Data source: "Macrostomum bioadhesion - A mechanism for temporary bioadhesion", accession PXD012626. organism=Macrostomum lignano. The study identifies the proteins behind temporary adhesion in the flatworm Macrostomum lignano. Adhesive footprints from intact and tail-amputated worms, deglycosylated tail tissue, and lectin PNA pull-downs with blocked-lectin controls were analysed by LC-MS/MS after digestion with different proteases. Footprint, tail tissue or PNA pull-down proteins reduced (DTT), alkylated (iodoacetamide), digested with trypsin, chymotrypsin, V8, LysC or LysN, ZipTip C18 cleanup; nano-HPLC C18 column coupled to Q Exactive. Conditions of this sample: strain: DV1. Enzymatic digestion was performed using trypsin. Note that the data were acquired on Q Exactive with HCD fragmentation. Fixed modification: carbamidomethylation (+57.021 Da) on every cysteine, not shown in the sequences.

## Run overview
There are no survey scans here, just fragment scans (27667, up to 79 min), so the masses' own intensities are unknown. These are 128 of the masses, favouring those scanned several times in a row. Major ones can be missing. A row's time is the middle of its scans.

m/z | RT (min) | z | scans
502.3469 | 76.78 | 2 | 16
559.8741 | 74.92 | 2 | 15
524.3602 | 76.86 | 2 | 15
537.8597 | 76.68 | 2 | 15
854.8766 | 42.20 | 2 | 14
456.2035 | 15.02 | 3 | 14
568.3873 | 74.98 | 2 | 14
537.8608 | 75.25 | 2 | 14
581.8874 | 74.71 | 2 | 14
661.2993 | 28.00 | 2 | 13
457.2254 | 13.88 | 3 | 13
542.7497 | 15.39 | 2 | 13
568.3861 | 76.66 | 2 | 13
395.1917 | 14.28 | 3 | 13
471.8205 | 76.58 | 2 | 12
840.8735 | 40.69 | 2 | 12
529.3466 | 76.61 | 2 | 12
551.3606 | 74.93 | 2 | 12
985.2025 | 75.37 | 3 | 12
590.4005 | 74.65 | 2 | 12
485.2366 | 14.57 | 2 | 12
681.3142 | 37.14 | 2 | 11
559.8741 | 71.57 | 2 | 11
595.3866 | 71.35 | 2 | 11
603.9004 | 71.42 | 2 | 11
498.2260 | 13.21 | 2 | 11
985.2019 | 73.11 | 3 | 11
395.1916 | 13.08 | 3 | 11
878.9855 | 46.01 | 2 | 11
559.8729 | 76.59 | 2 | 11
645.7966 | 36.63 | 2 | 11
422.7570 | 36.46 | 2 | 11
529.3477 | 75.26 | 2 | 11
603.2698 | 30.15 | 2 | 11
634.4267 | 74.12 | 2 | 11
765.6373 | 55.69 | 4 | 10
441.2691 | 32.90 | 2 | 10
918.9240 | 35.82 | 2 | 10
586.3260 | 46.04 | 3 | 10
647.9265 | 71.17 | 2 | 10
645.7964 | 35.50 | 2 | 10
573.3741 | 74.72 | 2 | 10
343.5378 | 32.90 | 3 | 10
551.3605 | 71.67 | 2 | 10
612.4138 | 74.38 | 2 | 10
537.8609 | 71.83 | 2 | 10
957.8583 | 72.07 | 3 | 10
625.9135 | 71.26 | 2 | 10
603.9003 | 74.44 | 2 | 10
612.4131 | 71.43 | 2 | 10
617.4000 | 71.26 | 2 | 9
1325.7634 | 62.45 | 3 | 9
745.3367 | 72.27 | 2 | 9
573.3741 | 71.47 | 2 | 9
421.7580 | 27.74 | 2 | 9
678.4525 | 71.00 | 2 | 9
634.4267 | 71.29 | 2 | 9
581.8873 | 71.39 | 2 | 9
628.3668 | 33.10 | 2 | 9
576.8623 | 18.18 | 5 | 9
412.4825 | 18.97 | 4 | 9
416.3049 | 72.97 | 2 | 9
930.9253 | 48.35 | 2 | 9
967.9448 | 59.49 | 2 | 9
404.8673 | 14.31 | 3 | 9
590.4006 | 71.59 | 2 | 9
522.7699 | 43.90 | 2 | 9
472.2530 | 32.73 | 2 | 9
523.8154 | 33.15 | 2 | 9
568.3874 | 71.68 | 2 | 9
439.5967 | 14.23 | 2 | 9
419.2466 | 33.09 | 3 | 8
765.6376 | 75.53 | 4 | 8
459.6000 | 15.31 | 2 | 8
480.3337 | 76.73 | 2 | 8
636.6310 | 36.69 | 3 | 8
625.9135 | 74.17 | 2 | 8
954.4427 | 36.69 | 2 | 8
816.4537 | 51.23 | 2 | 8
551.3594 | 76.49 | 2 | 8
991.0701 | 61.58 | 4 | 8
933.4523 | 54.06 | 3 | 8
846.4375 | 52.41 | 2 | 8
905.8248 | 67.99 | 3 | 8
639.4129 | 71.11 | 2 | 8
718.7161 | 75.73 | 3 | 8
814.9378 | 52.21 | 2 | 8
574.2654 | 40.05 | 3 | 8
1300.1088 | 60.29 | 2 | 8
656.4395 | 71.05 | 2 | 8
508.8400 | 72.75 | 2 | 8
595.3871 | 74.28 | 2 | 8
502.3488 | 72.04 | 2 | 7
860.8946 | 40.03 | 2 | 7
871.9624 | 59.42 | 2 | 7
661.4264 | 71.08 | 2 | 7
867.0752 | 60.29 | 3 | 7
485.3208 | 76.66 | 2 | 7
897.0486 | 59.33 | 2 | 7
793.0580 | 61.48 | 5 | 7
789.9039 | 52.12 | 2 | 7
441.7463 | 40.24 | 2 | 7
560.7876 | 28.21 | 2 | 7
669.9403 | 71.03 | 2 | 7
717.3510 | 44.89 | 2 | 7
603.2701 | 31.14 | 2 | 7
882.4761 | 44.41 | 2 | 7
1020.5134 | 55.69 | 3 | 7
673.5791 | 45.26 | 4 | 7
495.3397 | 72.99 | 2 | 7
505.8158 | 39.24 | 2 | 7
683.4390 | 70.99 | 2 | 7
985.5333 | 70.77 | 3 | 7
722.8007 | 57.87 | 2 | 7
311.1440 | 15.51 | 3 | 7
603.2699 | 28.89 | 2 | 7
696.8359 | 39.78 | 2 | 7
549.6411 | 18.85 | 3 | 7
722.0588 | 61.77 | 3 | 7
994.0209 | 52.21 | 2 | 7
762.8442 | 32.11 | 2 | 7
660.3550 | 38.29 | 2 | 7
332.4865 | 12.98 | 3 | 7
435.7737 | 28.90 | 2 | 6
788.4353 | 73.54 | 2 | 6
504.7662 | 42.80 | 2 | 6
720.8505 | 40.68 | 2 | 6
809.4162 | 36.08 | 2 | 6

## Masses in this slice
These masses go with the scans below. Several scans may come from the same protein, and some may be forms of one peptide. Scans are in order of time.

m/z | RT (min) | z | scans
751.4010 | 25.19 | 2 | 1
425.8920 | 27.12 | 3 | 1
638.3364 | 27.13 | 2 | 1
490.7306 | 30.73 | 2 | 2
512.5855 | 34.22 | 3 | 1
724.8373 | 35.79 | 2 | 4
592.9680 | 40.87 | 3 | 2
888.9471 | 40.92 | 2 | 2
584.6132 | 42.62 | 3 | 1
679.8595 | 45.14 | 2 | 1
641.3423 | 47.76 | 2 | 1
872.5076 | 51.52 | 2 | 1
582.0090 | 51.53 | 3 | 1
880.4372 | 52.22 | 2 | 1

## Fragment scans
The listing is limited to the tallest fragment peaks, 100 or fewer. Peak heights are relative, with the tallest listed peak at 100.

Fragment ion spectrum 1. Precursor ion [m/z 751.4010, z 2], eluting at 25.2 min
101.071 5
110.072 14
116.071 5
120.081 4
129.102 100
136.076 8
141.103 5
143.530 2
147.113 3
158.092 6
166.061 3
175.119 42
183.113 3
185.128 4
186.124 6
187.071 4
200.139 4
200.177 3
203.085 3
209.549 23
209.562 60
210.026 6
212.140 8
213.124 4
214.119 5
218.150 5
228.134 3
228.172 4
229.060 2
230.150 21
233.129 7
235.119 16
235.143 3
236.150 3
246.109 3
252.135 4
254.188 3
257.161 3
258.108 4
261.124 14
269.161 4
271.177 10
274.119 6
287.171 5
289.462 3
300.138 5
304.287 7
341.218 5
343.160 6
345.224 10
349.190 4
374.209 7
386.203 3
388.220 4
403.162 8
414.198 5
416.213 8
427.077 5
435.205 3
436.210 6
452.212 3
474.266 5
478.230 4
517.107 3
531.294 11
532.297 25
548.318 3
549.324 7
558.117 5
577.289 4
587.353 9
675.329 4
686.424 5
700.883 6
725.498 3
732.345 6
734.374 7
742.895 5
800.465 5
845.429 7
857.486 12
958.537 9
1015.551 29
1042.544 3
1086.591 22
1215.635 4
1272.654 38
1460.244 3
Ions assigned:
  175.119 y1 +R
  345.224 y3 +AV
  474.266 y4 +E
  587.353 y5 +I
  686.424 y6 +V
  800.465 y7 +N
  857.486 y8 +G
  958.537 y9 +T
  1015.551 y10 +G
  1086.591 y11 +A
  1215.635 y12 +E
  1272.654 y13 +G
  700.883 y14^2+ +K
  230.150 b2 +TK
  287.171 b3 +G
  416.213 b4 +E
  158.092 y1-NH3
  257.161 y2-NH3
  212.140 b2-H2O
  213.124 b2-NH3
  269.161 b3-H2O
  343.160 b8-NH3^2+
  388.220 a4
  742.895 parent-NH3^2+
  258.108 GEA internal
  386.203 KGEA internal
Peptide: TKGEAGTGNVIEAVR (prob. 0.99)
Source protein: pyridoxal 5'-phosphate synthase (glutamine hydrolyzing) (A0A1I8HAI7)

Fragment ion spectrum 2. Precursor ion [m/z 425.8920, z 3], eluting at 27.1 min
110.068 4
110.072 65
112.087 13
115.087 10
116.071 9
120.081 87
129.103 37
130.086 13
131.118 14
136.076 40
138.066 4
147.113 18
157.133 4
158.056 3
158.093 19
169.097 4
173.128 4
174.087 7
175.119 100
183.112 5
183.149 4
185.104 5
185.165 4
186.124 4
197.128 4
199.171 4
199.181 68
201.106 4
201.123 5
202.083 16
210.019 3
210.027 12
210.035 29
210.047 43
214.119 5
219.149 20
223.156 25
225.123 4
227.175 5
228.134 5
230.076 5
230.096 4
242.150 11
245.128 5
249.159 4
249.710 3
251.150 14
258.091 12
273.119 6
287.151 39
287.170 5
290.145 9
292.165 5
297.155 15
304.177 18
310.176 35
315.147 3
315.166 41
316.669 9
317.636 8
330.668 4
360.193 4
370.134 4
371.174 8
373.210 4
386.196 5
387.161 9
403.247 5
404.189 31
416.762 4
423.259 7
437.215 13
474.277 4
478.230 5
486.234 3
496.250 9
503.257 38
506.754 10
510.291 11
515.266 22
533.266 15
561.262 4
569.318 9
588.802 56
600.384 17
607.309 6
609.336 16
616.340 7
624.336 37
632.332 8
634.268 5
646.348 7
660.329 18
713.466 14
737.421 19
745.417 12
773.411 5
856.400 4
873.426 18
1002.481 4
Ions assigned:
  175.119 y1 +R
  290.145 y2 +D
  404.189 y3 +N
  503.257 y4 +V
  616.340 y5 +I
  873.426 y7 +PC
  437.215 y7^2+
  515.266 y8^2+ +R
  588.802 y9^2+ +F
  403.247 b3 +VFR
  660.329 b5 +PC
  330.668 b5^2+
  773.411 b6 +I
  158.093 y1-NH3
  273.119 y2-NH3
  387.161 y3-NH3
  486.234 y4-NH3
  856.400 y7-NH3
  506.754 y8-NH3^2+
  219.149 a2
  632.332 a5
  745.417 a6
  371.174 PCI internal
  561.262 FRPC internal
  112.087 immonium R-NH3
  120.081 immonium F
Peptide: VFRPCIVNDR (prob. 0.99)
Source protein: Uncharacterized protein (BOX15_Mlig032223g1, A0A267FXT4)

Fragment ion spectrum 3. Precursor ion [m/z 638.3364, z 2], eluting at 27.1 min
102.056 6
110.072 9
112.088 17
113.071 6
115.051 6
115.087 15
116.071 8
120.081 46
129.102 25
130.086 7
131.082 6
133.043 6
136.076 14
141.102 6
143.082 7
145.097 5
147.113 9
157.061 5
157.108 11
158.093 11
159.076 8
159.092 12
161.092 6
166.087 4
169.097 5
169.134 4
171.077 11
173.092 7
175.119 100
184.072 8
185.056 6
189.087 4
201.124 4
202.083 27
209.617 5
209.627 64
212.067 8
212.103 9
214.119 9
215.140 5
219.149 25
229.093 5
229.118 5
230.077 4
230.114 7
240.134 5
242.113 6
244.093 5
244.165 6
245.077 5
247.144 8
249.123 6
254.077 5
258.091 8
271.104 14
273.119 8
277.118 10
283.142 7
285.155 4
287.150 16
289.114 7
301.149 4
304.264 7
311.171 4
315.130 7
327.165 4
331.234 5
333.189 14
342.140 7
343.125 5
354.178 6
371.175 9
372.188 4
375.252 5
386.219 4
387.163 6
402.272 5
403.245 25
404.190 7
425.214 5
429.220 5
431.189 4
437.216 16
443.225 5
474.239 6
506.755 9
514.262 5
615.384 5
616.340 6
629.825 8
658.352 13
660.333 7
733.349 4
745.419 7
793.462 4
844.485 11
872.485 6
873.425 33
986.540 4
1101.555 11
The same neutral mass as scan 2, in a different charge state and at about the same time. Recurring here: that scan's b3, b5, y1, y3, y5, y7 and y7^2+.
Ions assigned:
  175.119 y1 +R
  404.190 y3 +ND
  616.340 y5 +IV
  873.425 y7 +PC
  437.216 y7^2+
  247.144 b2 +VF
  403.245 b3 +R
  660.333 b5 +PC
  872.485 b7 +IV
  1101.555 b9 +ND
  157.108 y1-H2O
  158.093 y1-NH3
  273.119 y2-NH3
  387.163 y3-NH3
  506.755 y8-NH3^2+
  386.219 b3-NH3
  219.149 a2
  375.252 a3
  844.485 a7
  629.825 parent-NH3^2+
  371.175 PCI internal
  112.088 immonium R-NH3
  120.081 immonium F
  133.043 immonium C(cam)
Peptide: VFRPCIVNDR (prob. 0.98)
Source protein: Uncharacterized protein (BOX15_Mlig032223g1, A0A267FXT4)

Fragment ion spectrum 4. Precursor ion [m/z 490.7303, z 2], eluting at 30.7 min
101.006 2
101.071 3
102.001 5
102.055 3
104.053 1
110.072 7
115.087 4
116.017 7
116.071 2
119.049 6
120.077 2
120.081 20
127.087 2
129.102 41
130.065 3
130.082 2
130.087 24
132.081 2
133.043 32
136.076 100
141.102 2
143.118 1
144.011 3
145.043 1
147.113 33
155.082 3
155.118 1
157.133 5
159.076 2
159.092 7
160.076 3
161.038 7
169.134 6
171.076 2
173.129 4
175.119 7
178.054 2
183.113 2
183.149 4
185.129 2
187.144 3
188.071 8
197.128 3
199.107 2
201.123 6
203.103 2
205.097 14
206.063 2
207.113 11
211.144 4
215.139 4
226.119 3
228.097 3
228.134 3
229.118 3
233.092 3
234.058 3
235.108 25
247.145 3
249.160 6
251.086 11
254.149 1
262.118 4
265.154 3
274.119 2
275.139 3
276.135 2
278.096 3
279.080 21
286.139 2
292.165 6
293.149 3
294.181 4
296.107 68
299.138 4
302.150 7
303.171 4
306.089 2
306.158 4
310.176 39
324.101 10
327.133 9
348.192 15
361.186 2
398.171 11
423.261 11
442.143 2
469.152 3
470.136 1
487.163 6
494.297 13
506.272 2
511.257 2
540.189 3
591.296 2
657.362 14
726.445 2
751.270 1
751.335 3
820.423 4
Ions assigned:
  147.113 y1 +K
  310.176 y2 +Y
  423.261 y3 +L
  494.297 y4 +A
  657.362 y5 +Y
  820.423 y6 +Y
  324.101 b2 +CY
  487.163 b3 +Y
  129.102 y1-H2O
  130.087 y1-NH3
  292.165 y2-H2O
  293.149 y2-NH3
  306.089 b2-H2O
  469.152 b3-H2O
  540.189 b4-H2O
  133.043 a1
  296.107 a2
  157.133 AL-CO internal
  185.129 AL internal
  207.113 YA-CO internal
  235.108 YA internal
  299.138 YY-CO internal
  327.133 YY internal
  348.192 YAL internal
  398.171 YYA internal
  511.257 YYAL internal
  136.076 immonium Y
Peptide: CYYALYK (prob. 0.99)
Source protein: Uncharacterized protein (BOX15_Mlig032223g1, A0A267FXT4)

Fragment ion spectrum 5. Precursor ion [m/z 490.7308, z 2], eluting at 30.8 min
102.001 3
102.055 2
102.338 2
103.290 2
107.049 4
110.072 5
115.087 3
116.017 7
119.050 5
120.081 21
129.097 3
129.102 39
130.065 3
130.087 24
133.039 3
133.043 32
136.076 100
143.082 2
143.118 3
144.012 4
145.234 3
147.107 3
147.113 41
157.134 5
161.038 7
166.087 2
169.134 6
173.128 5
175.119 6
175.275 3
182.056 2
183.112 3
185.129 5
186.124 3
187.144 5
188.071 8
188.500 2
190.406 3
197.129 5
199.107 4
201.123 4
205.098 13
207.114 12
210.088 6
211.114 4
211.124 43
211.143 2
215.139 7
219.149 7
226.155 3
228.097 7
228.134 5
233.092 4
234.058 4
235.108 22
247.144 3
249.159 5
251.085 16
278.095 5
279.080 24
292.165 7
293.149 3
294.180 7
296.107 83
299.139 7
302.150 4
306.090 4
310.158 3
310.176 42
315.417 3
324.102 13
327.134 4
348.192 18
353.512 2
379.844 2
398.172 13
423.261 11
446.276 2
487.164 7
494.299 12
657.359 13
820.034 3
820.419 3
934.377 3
The same precursor as scan 4 and at about the same time. Recurring here: scan 4's b2, b3, y1, y2, y3, y4, y5 and y6.
Ions assigned:
  147.113 y1 +K
  310.176 y2 +Y
  423.261 y3 +L
  494.299 y4 +A
  657.359 y5 +Y
  820.419 y6 +Y
  324.102 b2 +CY
  487.164 b3 +Y
  129.102 y1-H2O
  130.087 y1-NH3
  292.165 y2-H2O
  293.149 y2-NH3
  306.090 b2-H2O
  133.043 a1
  296.107 a2
  157.134 AL-CO internal
  185.129 AL internal
  207.114 YA-CO internal
  235.108 YA internal
  299.139 YY-CO internal
  327.134 YY internal
  348.192 YAL internal
  398.172 YYA internal
  136.076 immonium Y
Peptide: CYYALYK (prob. 0.99)
Source protein: Uncharacterized protein (BOX15_Mlig032223g1, A0A267FXT4)

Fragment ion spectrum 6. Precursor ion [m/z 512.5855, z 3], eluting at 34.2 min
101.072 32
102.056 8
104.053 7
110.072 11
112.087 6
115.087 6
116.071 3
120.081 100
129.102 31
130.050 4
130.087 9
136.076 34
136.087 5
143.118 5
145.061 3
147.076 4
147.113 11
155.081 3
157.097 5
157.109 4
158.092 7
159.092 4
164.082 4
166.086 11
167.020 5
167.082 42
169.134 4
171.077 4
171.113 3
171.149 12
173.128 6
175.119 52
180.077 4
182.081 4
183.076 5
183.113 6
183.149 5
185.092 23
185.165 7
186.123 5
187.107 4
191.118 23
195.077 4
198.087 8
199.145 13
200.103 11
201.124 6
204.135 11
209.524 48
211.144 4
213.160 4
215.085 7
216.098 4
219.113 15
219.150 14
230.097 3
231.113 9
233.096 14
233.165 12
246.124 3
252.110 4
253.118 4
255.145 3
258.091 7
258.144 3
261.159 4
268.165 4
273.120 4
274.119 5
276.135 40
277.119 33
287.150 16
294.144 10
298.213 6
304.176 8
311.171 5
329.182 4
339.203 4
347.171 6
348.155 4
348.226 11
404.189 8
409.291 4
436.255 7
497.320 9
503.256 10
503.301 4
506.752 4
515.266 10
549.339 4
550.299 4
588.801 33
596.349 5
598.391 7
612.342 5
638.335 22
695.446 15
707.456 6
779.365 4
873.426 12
Compared with scan 3, the neutral mass is about 260.08 Da heavier. The peaks in common include that scan's y1, y3 and y7.
Ions assigned:
  175.119 y1 +R
  404.189 y3 +ND
  503.256 y4 +V
  873.426 y7 +PCI
  515.266 y8^2+ +R
  588.801 y9^2+ +F
  638.335 y10^2+ +V
  157.109 y1-H2O
  158.092 y1-NH3
  273.120 y2-NH3
  506.752 y8-NH3^2+
  102.056 a1
  233.096 a2
  104.053 immonium M
  112.087 immonium R-NH3
  120.081 immonium F
Peptide: EMVFRPCIVNDR (prob. 0.99)
Source protein: Uncharacterized protein (BOX15_Mlig032223g1, A0A267FXT4)

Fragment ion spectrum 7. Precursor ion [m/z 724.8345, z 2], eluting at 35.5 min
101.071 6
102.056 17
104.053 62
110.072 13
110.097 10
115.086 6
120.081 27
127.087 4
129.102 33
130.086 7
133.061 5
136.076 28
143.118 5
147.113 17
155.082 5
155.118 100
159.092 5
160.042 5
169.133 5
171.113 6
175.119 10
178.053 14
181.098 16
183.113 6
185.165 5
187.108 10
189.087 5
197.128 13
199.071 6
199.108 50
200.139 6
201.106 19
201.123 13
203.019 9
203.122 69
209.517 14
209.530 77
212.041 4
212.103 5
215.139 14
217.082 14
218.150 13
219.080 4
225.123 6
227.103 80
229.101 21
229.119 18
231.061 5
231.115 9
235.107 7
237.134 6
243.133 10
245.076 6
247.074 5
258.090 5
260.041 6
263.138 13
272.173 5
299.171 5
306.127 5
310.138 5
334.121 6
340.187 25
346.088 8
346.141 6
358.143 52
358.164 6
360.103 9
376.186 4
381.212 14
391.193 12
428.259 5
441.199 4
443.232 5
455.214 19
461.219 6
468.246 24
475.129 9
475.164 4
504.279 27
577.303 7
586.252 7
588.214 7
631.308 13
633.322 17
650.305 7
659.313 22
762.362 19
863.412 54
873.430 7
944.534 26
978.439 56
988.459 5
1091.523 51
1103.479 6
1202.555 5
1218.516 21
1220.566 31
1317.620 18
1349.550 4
Ions assigned:
  391.193 y3 +RDT
  504.279 y4 +I
  633.322 y5 +E
  762.362 y6 +E
  863.412 y7 +T
  978.439 y8 +D
  1091.523 y9 +L
  1220.566 y10 +E
  1317.620 y11 +P
  659.313 y11^2+
  229.101 b2 +MP
  358.143 b3 +E
  586.252 b5 +LD
  102.056 y1-H2O
  217.082 y2-H2O
  1202.555 y10-H2O
  650.305 y11-H2O^2+
  201.106 a2
  340.187 PEL internal
  358.164 ELD internal
  455.214 PELD internal
  475.164 DTEE internal
  104.053 immonium M
Peptide: MPELDTEEIRDT (prob. 0.99)
Source protein: EF-hand domain-containing protein (BOX15_Mlig006818g2, A0A267DJQ2)

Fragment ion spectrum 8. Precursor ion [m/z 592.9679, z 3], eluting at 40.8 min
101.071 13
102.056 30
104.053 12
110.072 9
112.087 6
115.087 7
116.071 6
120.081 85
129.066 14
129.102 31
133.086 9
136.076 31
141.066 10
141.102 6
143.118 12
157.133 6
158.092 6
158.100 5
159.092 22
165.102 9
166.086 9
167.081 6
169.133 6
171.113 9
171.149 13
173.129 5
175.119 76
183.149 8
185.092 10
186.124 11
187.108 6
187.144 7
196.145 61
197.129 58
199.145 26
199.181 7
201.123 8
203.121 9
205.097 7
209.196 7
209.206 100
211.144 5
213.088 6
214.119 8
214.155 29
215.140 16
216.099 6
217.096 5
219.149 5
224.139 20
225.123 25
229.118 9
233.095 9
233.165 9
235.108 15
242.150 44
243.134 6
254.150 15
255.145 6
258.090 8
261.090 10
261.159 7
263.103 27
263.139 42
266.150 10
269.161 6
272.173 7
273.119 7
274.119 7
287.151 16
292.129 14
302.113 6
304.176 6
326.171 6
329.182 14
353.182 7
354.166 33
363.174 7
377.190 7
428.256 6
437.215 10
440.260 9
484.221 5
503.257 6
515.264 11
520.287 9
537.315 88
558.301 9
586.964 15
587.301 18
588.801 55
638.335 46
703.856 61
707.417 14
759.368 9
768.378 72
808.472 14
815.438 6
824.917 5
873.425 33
Compared with scan 6, this peptide measures about 241.15 Da heavier. Recurring here: that scan's y1, y4, y7, y8^2+, y9^2+ and y10^2+.
Ions assigned:
  175.119 y1 +R
  503.257 y4 +VND
  873.425 y7 +PCI
  437.215 y7^2+
  515.264 y8^2+ +R
  588.801 y9^2+ +F
  638.335 y10^2+ +V
  703.856 y11^2+ +M
  768.378 y12^2+ +E
  824.917 y13^2+ +L
  242.150 b2 +QL
  158.092 y1-NH3
  273.119 y2-NH3
  759.368 y12-H2O^2+
  224.139 b2-H2O
  225.123 b2-NH3
  353.182 b3-H2O
  354.166 b3-NH3
  484.221 b4-H2O
  101.071 a1
  214.155 a2
  586.964 parent-H2O^3+
  102.056 immonium E
  104.053 immonium M
  112.087 immonium R-NH3
  120.081 immonium F
  587.301 parent-H2O^3+ isotope
Peptide: QLEMVFRPCIVNDR (prob. 0.99)
Source protein: Uncharacterized protein (BOX15_Mlig032223g1, A0A267FXT4)

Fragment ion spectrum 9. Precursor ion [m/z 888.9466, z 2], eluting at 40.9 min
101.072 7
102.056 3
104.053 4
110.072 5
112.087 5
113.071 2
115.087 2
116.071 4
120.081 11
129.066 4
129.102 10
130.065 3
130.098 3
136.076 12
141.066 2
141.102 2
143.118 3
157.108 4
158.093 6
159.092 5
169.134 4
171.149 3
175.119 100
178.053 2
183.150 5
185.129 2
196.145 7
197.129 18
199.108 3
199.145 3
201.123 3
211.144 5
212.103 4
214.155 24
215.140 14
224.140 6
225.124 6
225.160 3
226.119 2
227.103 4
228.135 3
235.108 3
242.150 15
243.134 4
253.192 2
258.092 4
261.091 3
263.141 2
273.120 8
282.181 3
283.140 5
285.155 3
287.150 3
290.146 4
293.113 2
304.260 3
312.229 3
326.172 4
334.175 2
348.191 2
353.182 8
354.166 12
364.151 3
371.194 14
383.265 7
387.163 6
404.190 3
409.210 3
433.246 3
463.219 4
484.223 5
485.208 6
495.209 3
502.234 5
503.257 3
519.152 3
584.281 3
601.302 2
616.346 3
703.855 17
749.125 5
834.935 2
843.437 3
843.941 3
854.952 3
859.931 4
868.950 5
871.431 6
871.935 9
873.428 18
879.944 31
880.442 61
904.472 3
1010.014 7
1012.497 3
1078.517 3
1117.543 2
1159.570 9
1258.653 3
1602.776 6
The same neutral mass as scan 8, at another charge and at about the same time. Shared peaks include scan 8's b2, y1, y4, y7 and y11^2+.
Ions assigned:
  175.119 y1 +R
  290.146 y2 +D
  404.190 y3 +N
  503.257 y4 +V
  616.346 y5 +I
  873.428 y7 +PC
  703.855 y11^2+
  242.150 b2 +QL
  371.194 b3 +E
  502.234 b4 +M
  601.302 b5 +V
  904.472 b7 +FR
  1602.776 b13
  157.108 y1-H2O
  158.093 y1-NH3
  273.120 y2-NH3
  387.163 y3-NH3
  1012.497 y8-NH3
  1159.570 y9-NH3
  224.140 b2-H2O
  225.124 b2-NH3
  353.182 b3-H2O
  354.166 b3-NH3
  484.223 b4-H2O
  485.208 b4-NH3
  584.281 b5-NH3
  101.072 a1
  214.155 a2
  879.944 parent-H2O^2+
  880.442 parent-NH3^2+
  215.140 LE-CO internal
  243.134 LE internal
  258.092 PC internal
  261.091 EM internal
  102.056 immonium E
  104.053 immonium M
  112.087 immonium R-NH3
  120.081 immonium F
Peptide: QLEMVFRPCIVNDR (prob. 0.99)
Source protein: Uncharacterized protein (BOX15_Mlig032223g1, A0A267FXT4)

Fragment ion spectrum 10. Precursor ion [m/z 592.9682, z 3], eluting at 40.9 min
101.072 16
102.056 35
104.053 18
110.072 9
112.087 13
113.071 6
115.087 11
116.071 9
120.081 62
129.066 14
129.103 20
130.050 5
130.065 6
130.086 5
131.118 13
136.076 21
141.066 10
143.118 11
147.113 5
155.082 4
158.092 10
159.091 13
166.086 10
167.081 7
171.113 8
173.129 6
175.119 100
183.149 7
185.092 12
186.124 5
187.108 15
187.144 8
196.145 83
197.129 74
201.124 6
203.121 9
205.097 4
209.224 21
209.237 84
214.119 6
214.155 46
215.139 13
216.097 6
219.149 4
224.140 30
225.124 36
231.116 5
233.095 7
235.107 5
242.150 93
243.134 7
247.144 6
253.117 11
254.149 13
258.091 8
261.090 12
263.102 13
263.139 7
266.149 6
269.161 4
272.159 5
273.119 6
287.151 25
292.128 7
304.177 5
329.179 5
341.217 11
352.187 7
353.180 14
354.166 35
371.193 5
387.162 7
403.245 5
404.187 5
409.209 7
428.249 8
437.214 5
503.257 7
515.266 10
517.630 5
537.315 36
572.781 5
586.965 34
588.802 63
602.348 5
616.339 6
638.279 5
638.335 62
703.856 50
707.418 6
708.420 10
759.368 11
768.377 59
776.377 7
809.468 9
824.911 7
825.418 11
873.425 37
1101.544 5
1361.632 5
The same precursor as scan 8 and at about the same time. Shared peaks include that scan's y7, y7^2+, y8^2+, y9^2+, y10^2+, y11^2+, y12^2+ and y13^2+.
Ions assigned:
  175.119 y1 +R
  404.187 y3 +ND
  503.257 y4 +V
  616.339 y5 +I
  776.377 y6 +C
  873.425 y7 +P
  437.214 y7^2+
  515.266 y8^2+ +R
  588.802 y9^2+ +F
  638.335 y10^2+ +V
  703.856 y11^2+ +M
  768.377 y12^2+ +E
  824.911 y13^2+ +L
  242.150 b2 +QL
  371.193 b3 +E
  158.092 y1-NH3
  273.119 y2-NH3
  387.162 y3-NH3
  759.368 y12-H2O^2+
  224.140 b2-H2O
  225.124 b2-NH3
  353.180 b3-H2O
  354.166 b3-NH3
  101.072 a1
  214.155 a2
  586.965 parent-H2O^3+
  186.124 VN-CO internal
  203.121 MV-CO internal
  214.119 VN internal
  215.139 LE-CO internal
  219.149 VF-CO internal
  231.116 MV internal
  233.095 EM-CO internal
  243.134 LE internal
  247.144 VF internal
  258.091 PC internal
  261.090 EM internal
  304.177 FR internal
  403.245 VFR internal
  102.056 immonium E
  104.053 immonium M
  112.087 immonium R-NH3
  120.081 immonium F
  825.418 y13^2+ isotope
Peptide: QLEMVFRPCIVNDR (prob. 0.99)
Source protein: Uncharacterized protein (BOX15_Mlig032223g1, A0A267FXT4)

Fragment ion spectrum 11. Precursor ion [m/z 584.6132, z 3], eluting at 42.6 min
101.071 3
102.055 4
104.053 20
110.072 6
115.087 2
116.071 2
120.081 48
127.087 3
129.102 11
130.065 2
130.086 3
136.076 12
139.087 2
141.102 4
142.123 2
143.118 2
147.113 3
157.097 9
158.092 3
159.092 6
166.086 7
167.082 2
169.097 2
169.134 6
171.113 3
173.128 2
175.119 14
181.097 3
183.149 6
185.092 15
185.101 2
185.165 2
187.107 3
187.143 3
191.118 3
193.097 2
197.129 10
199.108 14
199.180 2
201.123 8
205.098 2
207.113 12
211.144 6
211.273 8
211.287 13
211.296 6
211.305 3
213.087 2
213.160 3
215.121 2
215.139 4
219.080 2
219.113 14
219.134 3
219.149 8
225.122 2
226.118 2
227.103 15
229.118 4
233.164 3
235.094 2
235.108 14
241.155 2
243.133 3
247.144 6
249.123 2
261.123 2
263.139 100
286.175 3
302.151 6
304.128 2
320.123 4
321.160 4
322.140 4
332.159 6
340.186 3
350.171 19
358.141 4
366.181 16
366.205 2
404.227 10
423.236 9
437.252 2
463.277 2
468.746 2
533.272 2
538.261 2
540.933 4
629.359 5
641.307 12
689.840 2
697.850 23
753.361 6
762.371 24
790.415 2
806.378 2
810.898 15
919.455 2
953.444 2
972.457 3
Ions assigned:
  175.119 y1 +R
  423.236 y3 +TF
  538.261 y4 +D
  404.227 y6^2+ +IR
  468.746 y7^2+ +E
  533.272 y8^2+ +E
  641.307 y10^2+ +DT
  697.850 y11^2+ +L
  762.371 y12^2+ +E
  810.898 y13^2+ +P
  540.933 y13^3+
  358.141 b3 +MPE
  158.092 y1-NH3
  261.123 y4-NH3^2+
  790.415 y6-NH3
  919.455 y7-NH3
  753.361 y12-H2O^2+
  340.186 PEL internal
  102.055 immonium E
  104.053 immonium M
  120.081 immonium F
Peptide: MPELDTEEIRDTFR (prob. 0.99)
Source protein: EF-hand domain-containing protein (BOX15_Mlig006818g2, A0A267DJQ2)

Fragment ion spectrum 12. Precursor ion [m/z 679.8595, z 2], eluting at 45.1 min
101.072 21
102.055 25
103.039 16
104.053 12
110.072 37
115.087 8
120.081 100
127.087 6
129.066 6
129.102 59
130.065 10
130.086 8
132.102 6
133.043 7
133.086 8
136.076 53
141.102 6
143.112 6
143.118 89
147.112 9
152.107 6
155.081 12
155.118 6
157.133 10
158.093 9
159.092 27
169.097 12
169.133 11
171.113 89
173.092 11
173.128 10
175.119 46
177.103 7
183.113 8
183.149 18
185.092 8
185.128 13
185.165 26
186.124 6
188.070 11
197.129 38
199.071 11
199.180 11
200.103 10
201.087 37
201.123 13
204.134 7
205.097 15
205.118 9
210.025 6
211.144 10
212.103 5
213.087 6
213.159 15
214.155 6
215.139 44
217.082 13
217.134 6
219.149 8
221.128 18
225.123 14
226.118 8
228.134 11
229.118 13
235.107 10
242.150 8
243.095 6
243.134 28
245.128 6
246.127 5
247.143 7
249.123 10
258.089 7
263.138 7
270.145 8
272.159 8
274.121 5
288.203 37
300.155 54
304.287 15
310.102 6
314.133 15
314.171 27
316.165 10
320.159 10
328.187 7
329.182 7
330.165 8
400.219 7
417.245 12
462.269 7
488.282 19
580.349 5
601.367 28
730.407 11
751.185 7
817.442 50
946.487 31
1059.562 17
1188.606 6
Ions assigned:
  175.119 y1 +R
  288.203 y2 +L
  417.245 y3 +E
  488.282 y4 +A
  601.367 y5 +L
  730.407 y6 +E
  817.442 y7 +S
  946.487 y8 +E
  1059.562 y9 +L
  1188.606 y10 +E
  171.113 b2 +VA
  300.155 b3 +E
  158.093 y1-NH3
  400.219 y3-NH3
  143.118 a2
  272.159 a3
  314.171 AEL internal
  330.165 LES internal
  102.055 immonium E
Peptide: VAELESELAELR (prob. 0.99)
Source protein: Ubiquitin-like modifier-activating enzyme 5 (BOX15_Mlig033309g1, A0A267ETR2)

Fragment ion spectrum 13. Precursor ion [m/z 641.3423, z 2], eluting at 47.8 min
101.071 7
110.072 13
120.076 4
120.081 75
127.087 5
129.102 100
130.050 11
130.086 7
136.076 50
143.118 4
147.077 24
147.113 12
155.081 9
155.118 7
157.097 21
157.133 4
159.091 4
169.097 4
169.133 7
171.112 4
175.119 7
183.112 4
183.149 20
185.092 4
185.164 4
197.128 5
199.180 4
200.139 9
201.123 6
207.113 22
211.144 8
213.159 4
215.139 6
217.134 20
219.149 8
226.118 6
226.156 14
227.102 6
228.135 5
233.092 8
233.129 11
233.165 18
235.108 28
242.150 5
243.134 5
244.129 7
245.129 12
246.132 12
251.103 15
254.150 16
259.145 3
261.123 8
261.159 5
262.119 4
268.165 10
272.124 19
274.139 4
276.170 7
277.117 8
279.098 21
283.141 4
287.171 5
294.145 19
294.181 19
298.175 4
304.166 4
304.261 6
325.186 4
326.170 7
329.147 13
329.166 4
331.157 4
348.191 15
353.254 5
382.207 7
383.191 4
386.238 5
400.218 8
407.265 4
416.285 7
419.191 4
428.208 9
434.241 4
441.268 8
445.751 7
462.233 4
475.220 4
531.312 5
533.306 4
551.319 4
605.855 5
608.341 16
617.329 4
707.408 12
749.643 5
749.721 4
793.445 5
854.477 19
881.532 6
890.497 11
Ions assigned:
  147.113 y1 +K
  294.181 y2 +F
  407.265 y3 +I
  551.319 y5 +SG
  608.341 y6 +G
  707.408 y7 +V
  854.477 y8 +F
  157.097 b2 +GV
  272.124 b3 +D
  329.147 b4 +G
  130.086 y1-NH3
  276.170 y2-H2O
  533.306 y5-H2O
  129.102 a2
  244.129 a3
  304.166 GVF internal
  419.191 DGVF internal
  120.081 immonium F
Peptide: GVDGVFVGSGIFK (prob. 0.99)
Source protein: pyridoxal 5'-phosphate synthase (glutamine hydrolyzing) (A0A1I8HAI7)

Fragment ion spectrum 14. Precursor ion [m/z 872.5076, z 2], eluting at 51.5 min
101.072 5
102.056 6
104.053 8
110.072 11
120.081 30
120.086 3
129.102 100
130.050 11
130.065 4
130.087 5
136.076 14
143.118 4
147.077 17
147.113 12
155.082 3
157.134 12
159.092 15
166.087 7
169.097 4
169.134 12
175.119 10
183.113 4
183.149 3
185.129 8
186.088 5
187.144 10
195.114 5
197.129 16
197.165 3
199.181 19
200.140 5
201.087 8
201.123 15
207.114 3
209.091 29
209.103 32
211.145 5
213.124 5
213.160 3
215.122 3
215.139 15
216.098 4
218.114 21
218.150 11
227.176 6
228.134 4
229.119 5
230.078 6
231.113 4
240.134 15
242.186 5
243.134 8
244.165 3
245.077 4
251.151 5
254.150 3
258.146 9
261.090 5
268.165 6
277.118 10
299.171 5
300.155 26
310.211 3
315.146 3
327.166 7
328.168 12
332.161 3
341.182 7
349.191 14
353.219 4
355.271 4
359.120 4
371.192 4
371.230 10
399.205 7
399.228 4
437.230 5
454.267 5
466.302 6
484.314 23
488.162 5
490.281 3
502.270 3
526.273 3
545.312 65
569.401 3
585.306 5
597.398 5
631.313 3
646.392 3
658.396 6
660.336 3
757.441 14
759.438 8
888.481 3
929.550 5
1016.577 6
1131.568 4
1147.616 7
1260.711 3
Ions assigned:
  147.113 y1 +K
  218.150 y2 +A
  349.191 y3 +M
  545.312 y5 +PV
  658.396 y6 +I
  759.438 y7 +T
  929.550 y9 +AV
  1016.577 y10 +S
  1147.616 y11 +M
  1260.711 y12 +I
  227.176 b2 +LI
  355.271 b3 +K
  484.314 b4 +E
  597.398 b5 +I
  129.102 y1-H2O
  130.087 y1-NH3
  200.140 y2-H2O
  201.123 y2-NH3
  332.161 y3-NH3
  466.302 b4-H2O
  199.181 a2
  569.401 a5
  240.134 SAV-H2O internal
  258.146 SAV internal
  310.211 IPV internal
  328.168 PVM internal
  353.219 IKE-H2O internal
  371.230 IKE internal
  399.205 PVMA internal
  502.270 KEIM internal
  102.056 immonium E
  104.053 immonium M
Peptide: LIKEIMSAVTIPVMAK (prob. 0.99)
Source protein: pyridoxal 5'-phosphate synthase (glutamine hydrolyzing) (A0A1I8HAI7)

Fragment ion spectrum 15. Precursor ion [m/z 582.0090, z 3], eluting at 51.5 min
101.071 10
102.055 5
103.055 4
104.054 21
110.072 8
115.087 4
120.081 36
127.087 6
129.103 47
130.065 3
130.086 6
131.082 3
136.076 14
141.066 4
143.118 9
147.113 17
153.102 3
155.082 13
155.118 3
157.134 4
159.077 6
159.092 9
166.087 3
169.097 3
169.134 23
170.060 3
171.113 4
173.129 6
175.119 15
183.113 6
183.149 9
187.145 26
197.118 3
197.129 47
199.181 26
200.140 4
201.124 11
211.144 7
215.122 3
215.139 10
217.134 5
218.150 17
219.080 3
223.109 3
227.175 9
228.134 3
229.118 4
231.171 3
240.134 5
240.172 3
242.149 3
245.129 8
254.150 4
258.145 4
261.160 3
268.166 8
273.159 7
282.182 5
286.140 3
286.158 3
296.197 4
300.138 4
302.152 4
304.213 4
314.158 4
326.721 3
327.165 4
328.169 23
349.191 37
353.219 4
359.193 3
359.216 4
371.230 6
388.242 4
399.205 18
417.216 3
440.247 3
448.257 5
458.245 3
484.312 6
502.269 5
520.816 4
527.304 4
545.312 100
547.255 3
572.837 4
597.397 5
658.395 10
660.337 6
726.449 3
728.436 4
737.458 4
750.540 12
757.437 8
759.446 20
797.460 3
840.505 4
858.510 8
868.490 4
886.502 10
The same neutral mass as scan 14, at another charge and at about the same time. The peaks in common include scan 14's b4, b5, y1, y2, y3, y5, y6 and y7.
Ions assigned:
  147.113 y1 +K
  218.150 y2 +A
  349.191 y3 +M
  448.257 y4 +V
  545.312 y5 +P
  273.159 y5^2+
  658.395 y6 +I
  759.446 y7 +T
  858.510 y8 +V
  227.175 b2 +LI
  484.312 b4 +KE
  597.397 b5 +I
  728.436 b6 +M
  886.502 b8 +SA
  129.103 y1-H2O
  130.086 y1-NH3
  200.140 y2-H2O
  201.124 y2-NH3
  840.505 y8-H2O
  169.134 b3-H2O^2+
  797.460 b7-H2O
  868.490 b8-H2O
  199.181 a2
  240.134 SAV-H2O internal
  258.145 SAV internal
  302.152 VMA internal
  328.169 PVM internal
  353.219 IKE-H2O internal
  359.193 SAVT internal
  371.230 IKE internal
  399.205 PVMA internal
  502.269 KEIM internal
  102.055 immonium E
  104.054 immonium M
Peptide: LIKEIMSAVTIPVMAK (prob. 0.99)
Source protein: pyridoxal 5'-phosphate synthase (glutamine hydrolyzing) (A0A1I8HAI7)

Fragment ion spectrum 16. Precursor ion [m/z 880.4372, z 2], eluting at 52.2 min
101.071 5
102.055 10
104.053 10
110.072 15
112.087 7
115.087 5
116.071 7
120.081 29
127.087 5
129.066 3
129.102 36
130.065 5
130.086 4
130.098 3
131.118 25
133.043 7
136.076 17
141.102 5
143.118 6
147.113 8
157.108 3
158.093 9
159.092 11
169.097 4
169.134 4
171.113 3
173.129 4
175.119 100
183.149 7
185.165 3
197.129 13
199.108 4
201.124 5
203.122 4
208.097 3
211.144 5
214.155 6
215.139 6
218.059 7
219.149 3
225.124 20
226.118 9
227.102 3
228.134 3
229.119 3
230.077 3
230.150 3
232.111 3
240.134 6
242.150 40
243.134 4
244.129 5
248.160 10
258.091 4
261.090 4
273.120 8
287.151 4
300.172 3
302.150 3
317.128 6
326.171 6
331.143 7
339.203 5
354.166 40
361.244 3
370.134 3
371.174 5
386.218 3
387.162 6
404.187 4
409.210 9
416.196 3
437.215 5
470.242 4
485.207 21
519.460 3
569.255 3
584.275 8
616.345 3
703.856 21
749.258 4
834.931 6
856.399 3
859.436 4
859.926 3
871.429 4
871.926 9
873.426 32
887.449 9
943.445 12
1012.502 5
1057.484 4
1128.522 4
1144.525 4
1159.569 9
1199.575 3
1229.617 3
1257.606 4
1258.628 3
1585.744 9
Compared with scan 9, this peptide measures about 17.02 Da lighter. Shared peaks include scan 9's y1, y3, y5, y7 and y11^2+. Moved by the same mass: that scan's b3 to 354.166, b4 to 485.207, b5 to 584.275, b7 to 887.449, b13 to 1585.744.
Ions assigned:
  175.119 y1 +R
  404.187 y3 +ND
  616.345 y5 +IV
  873.426 y7 +PC
  437.215 y7^2+
  703.856 y11^2+
  225.124 b2 +[Gln->pyro-Glu]-QL
  354.166 b3 +E
  485.207 b4 +M
  584.275 b5 +V
  887.449 b7 +FR
  1144.525 b9 +PC
  1257.606 b10 +I
  1585.744 b13 +VND
  157.108 y1-H2O
  158.093 y1-NH3
  273.120 y2-NH3
  387.162 y3-NH3
  856.399 y7-NH3
  1012.502 y8-NH3
  1159.569 y9-NH3
  1258.628 y10-NH3
  208.097 b2-NH3
  197.129 a2
  326.171 a3
  1229.617 a10
  871.429 parent-H2O^2+
  871.926 parent-NH3^2+
  215.139 LE-CO internal
  230.077 ND internal
  243.134 LE internal
  258.091 PC internal
  261.090 EM internal
  371.174 PCI internal
  470.242 PCIV internal
  101.071 immonium Q
  102.055 immonium E
  104.053 immonium M
  112.087 immonium R-NH3
  120.081 immonium F
  133.043 immonium C(cam)
Peptide: [Gln->pyro-Glu]-QLEMVFRPCIVNDR (prob. 0.99)
Source protein: Uncharacterized protein (BOX15_Mlig032223g1, A0A267FXT4)

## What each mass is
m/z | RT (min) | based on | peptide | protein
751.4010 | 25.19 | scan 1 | TKGEAGTGNVIEAVR | pyridoxal 5'-phosphate synthase (glutamine hydrolyzing) (A0A1I8HAI7)
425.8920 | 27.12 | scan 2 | VFRPCIVNDR | Uncharacterized protein (A0A267FXT4)
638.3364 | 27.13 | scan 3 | VFRPCIVNDR | Uncharacterized protein (A0A267FXT4)
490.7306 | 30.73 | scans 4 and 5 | CYYALYK | Uncharacterized protein (A0A267FXT4)
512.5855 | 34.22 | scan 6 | EMVFRPCIVNDR | Uncharacterized protein (A0A267FXT4)
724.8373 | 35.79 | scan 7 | MPELDTEEIRDT | EF-hand domain-containing protein (A0A267DJQ2)
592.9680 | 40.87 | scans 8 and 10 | QLEMVFRPCIVNDR | Uncharacterized protein (A0A267FXT4)
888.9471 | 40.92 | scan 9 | QLEMVFRPCIVNDR | Uncharacterized protein (A0A267FXT4)
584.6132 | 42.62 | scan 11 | MPELDTEEIRDTFR | EF-hand domain-containing protein (A0A267DJQ2)
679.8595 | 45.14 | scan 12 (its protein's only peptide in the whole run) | VAELESELAELR | Ubiquitin-like modifier-activating enzyme 5 (A0A267ETR2) (rests on one peptide)
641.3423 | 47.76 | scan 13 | GVDGVFVGSGIFK | pyridoxal 5'-phosphate synthase (glutamine hydrolyzing) (A0A1I8HAI7)
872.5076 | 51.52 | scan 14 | LIKEIMSAVTIPVMAK | pyridoxal 5'-phosphate synthase (glutamine hydrolyzing) (A0A1I8HAI7)
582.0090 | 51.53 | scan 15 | LIKEIMSAVTIPVMAK | pyridoxal 5'-phosphate synthase (glutamine hydrolyzing) (A0A1I8HAI7)
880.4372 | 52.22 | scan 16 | [Gln->pyro-Glu]-QLEMVFRPCIVNDR | Uncharacterized protein (A0A267FXT4)

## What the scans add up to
- Scans 1, 13, 14 and 15: 3 peptides of pyridoxal 5'-phosphate synthase (glutamine hydrolyzing) (A0A1I8HAI7). These scans cover residues 467-482, 549-563 and 629-641 of its 938 residues.
- Scans 2, 3, 4, 5, 6, 8, 9, 10 and 16: 4 peptides of Uncharacterized protein (BOX15_Mlig032223g1, A0A267FXT4). These scans cover residues 34-47 and 94-100 of its 109 residues.
- Scans 7 and 11: 2 peptides of EF-hand domain-containing protein (BOX15_Mlig006818g2, A0A267DJQ2). These scans cover residues 16-29 of its 159 residues.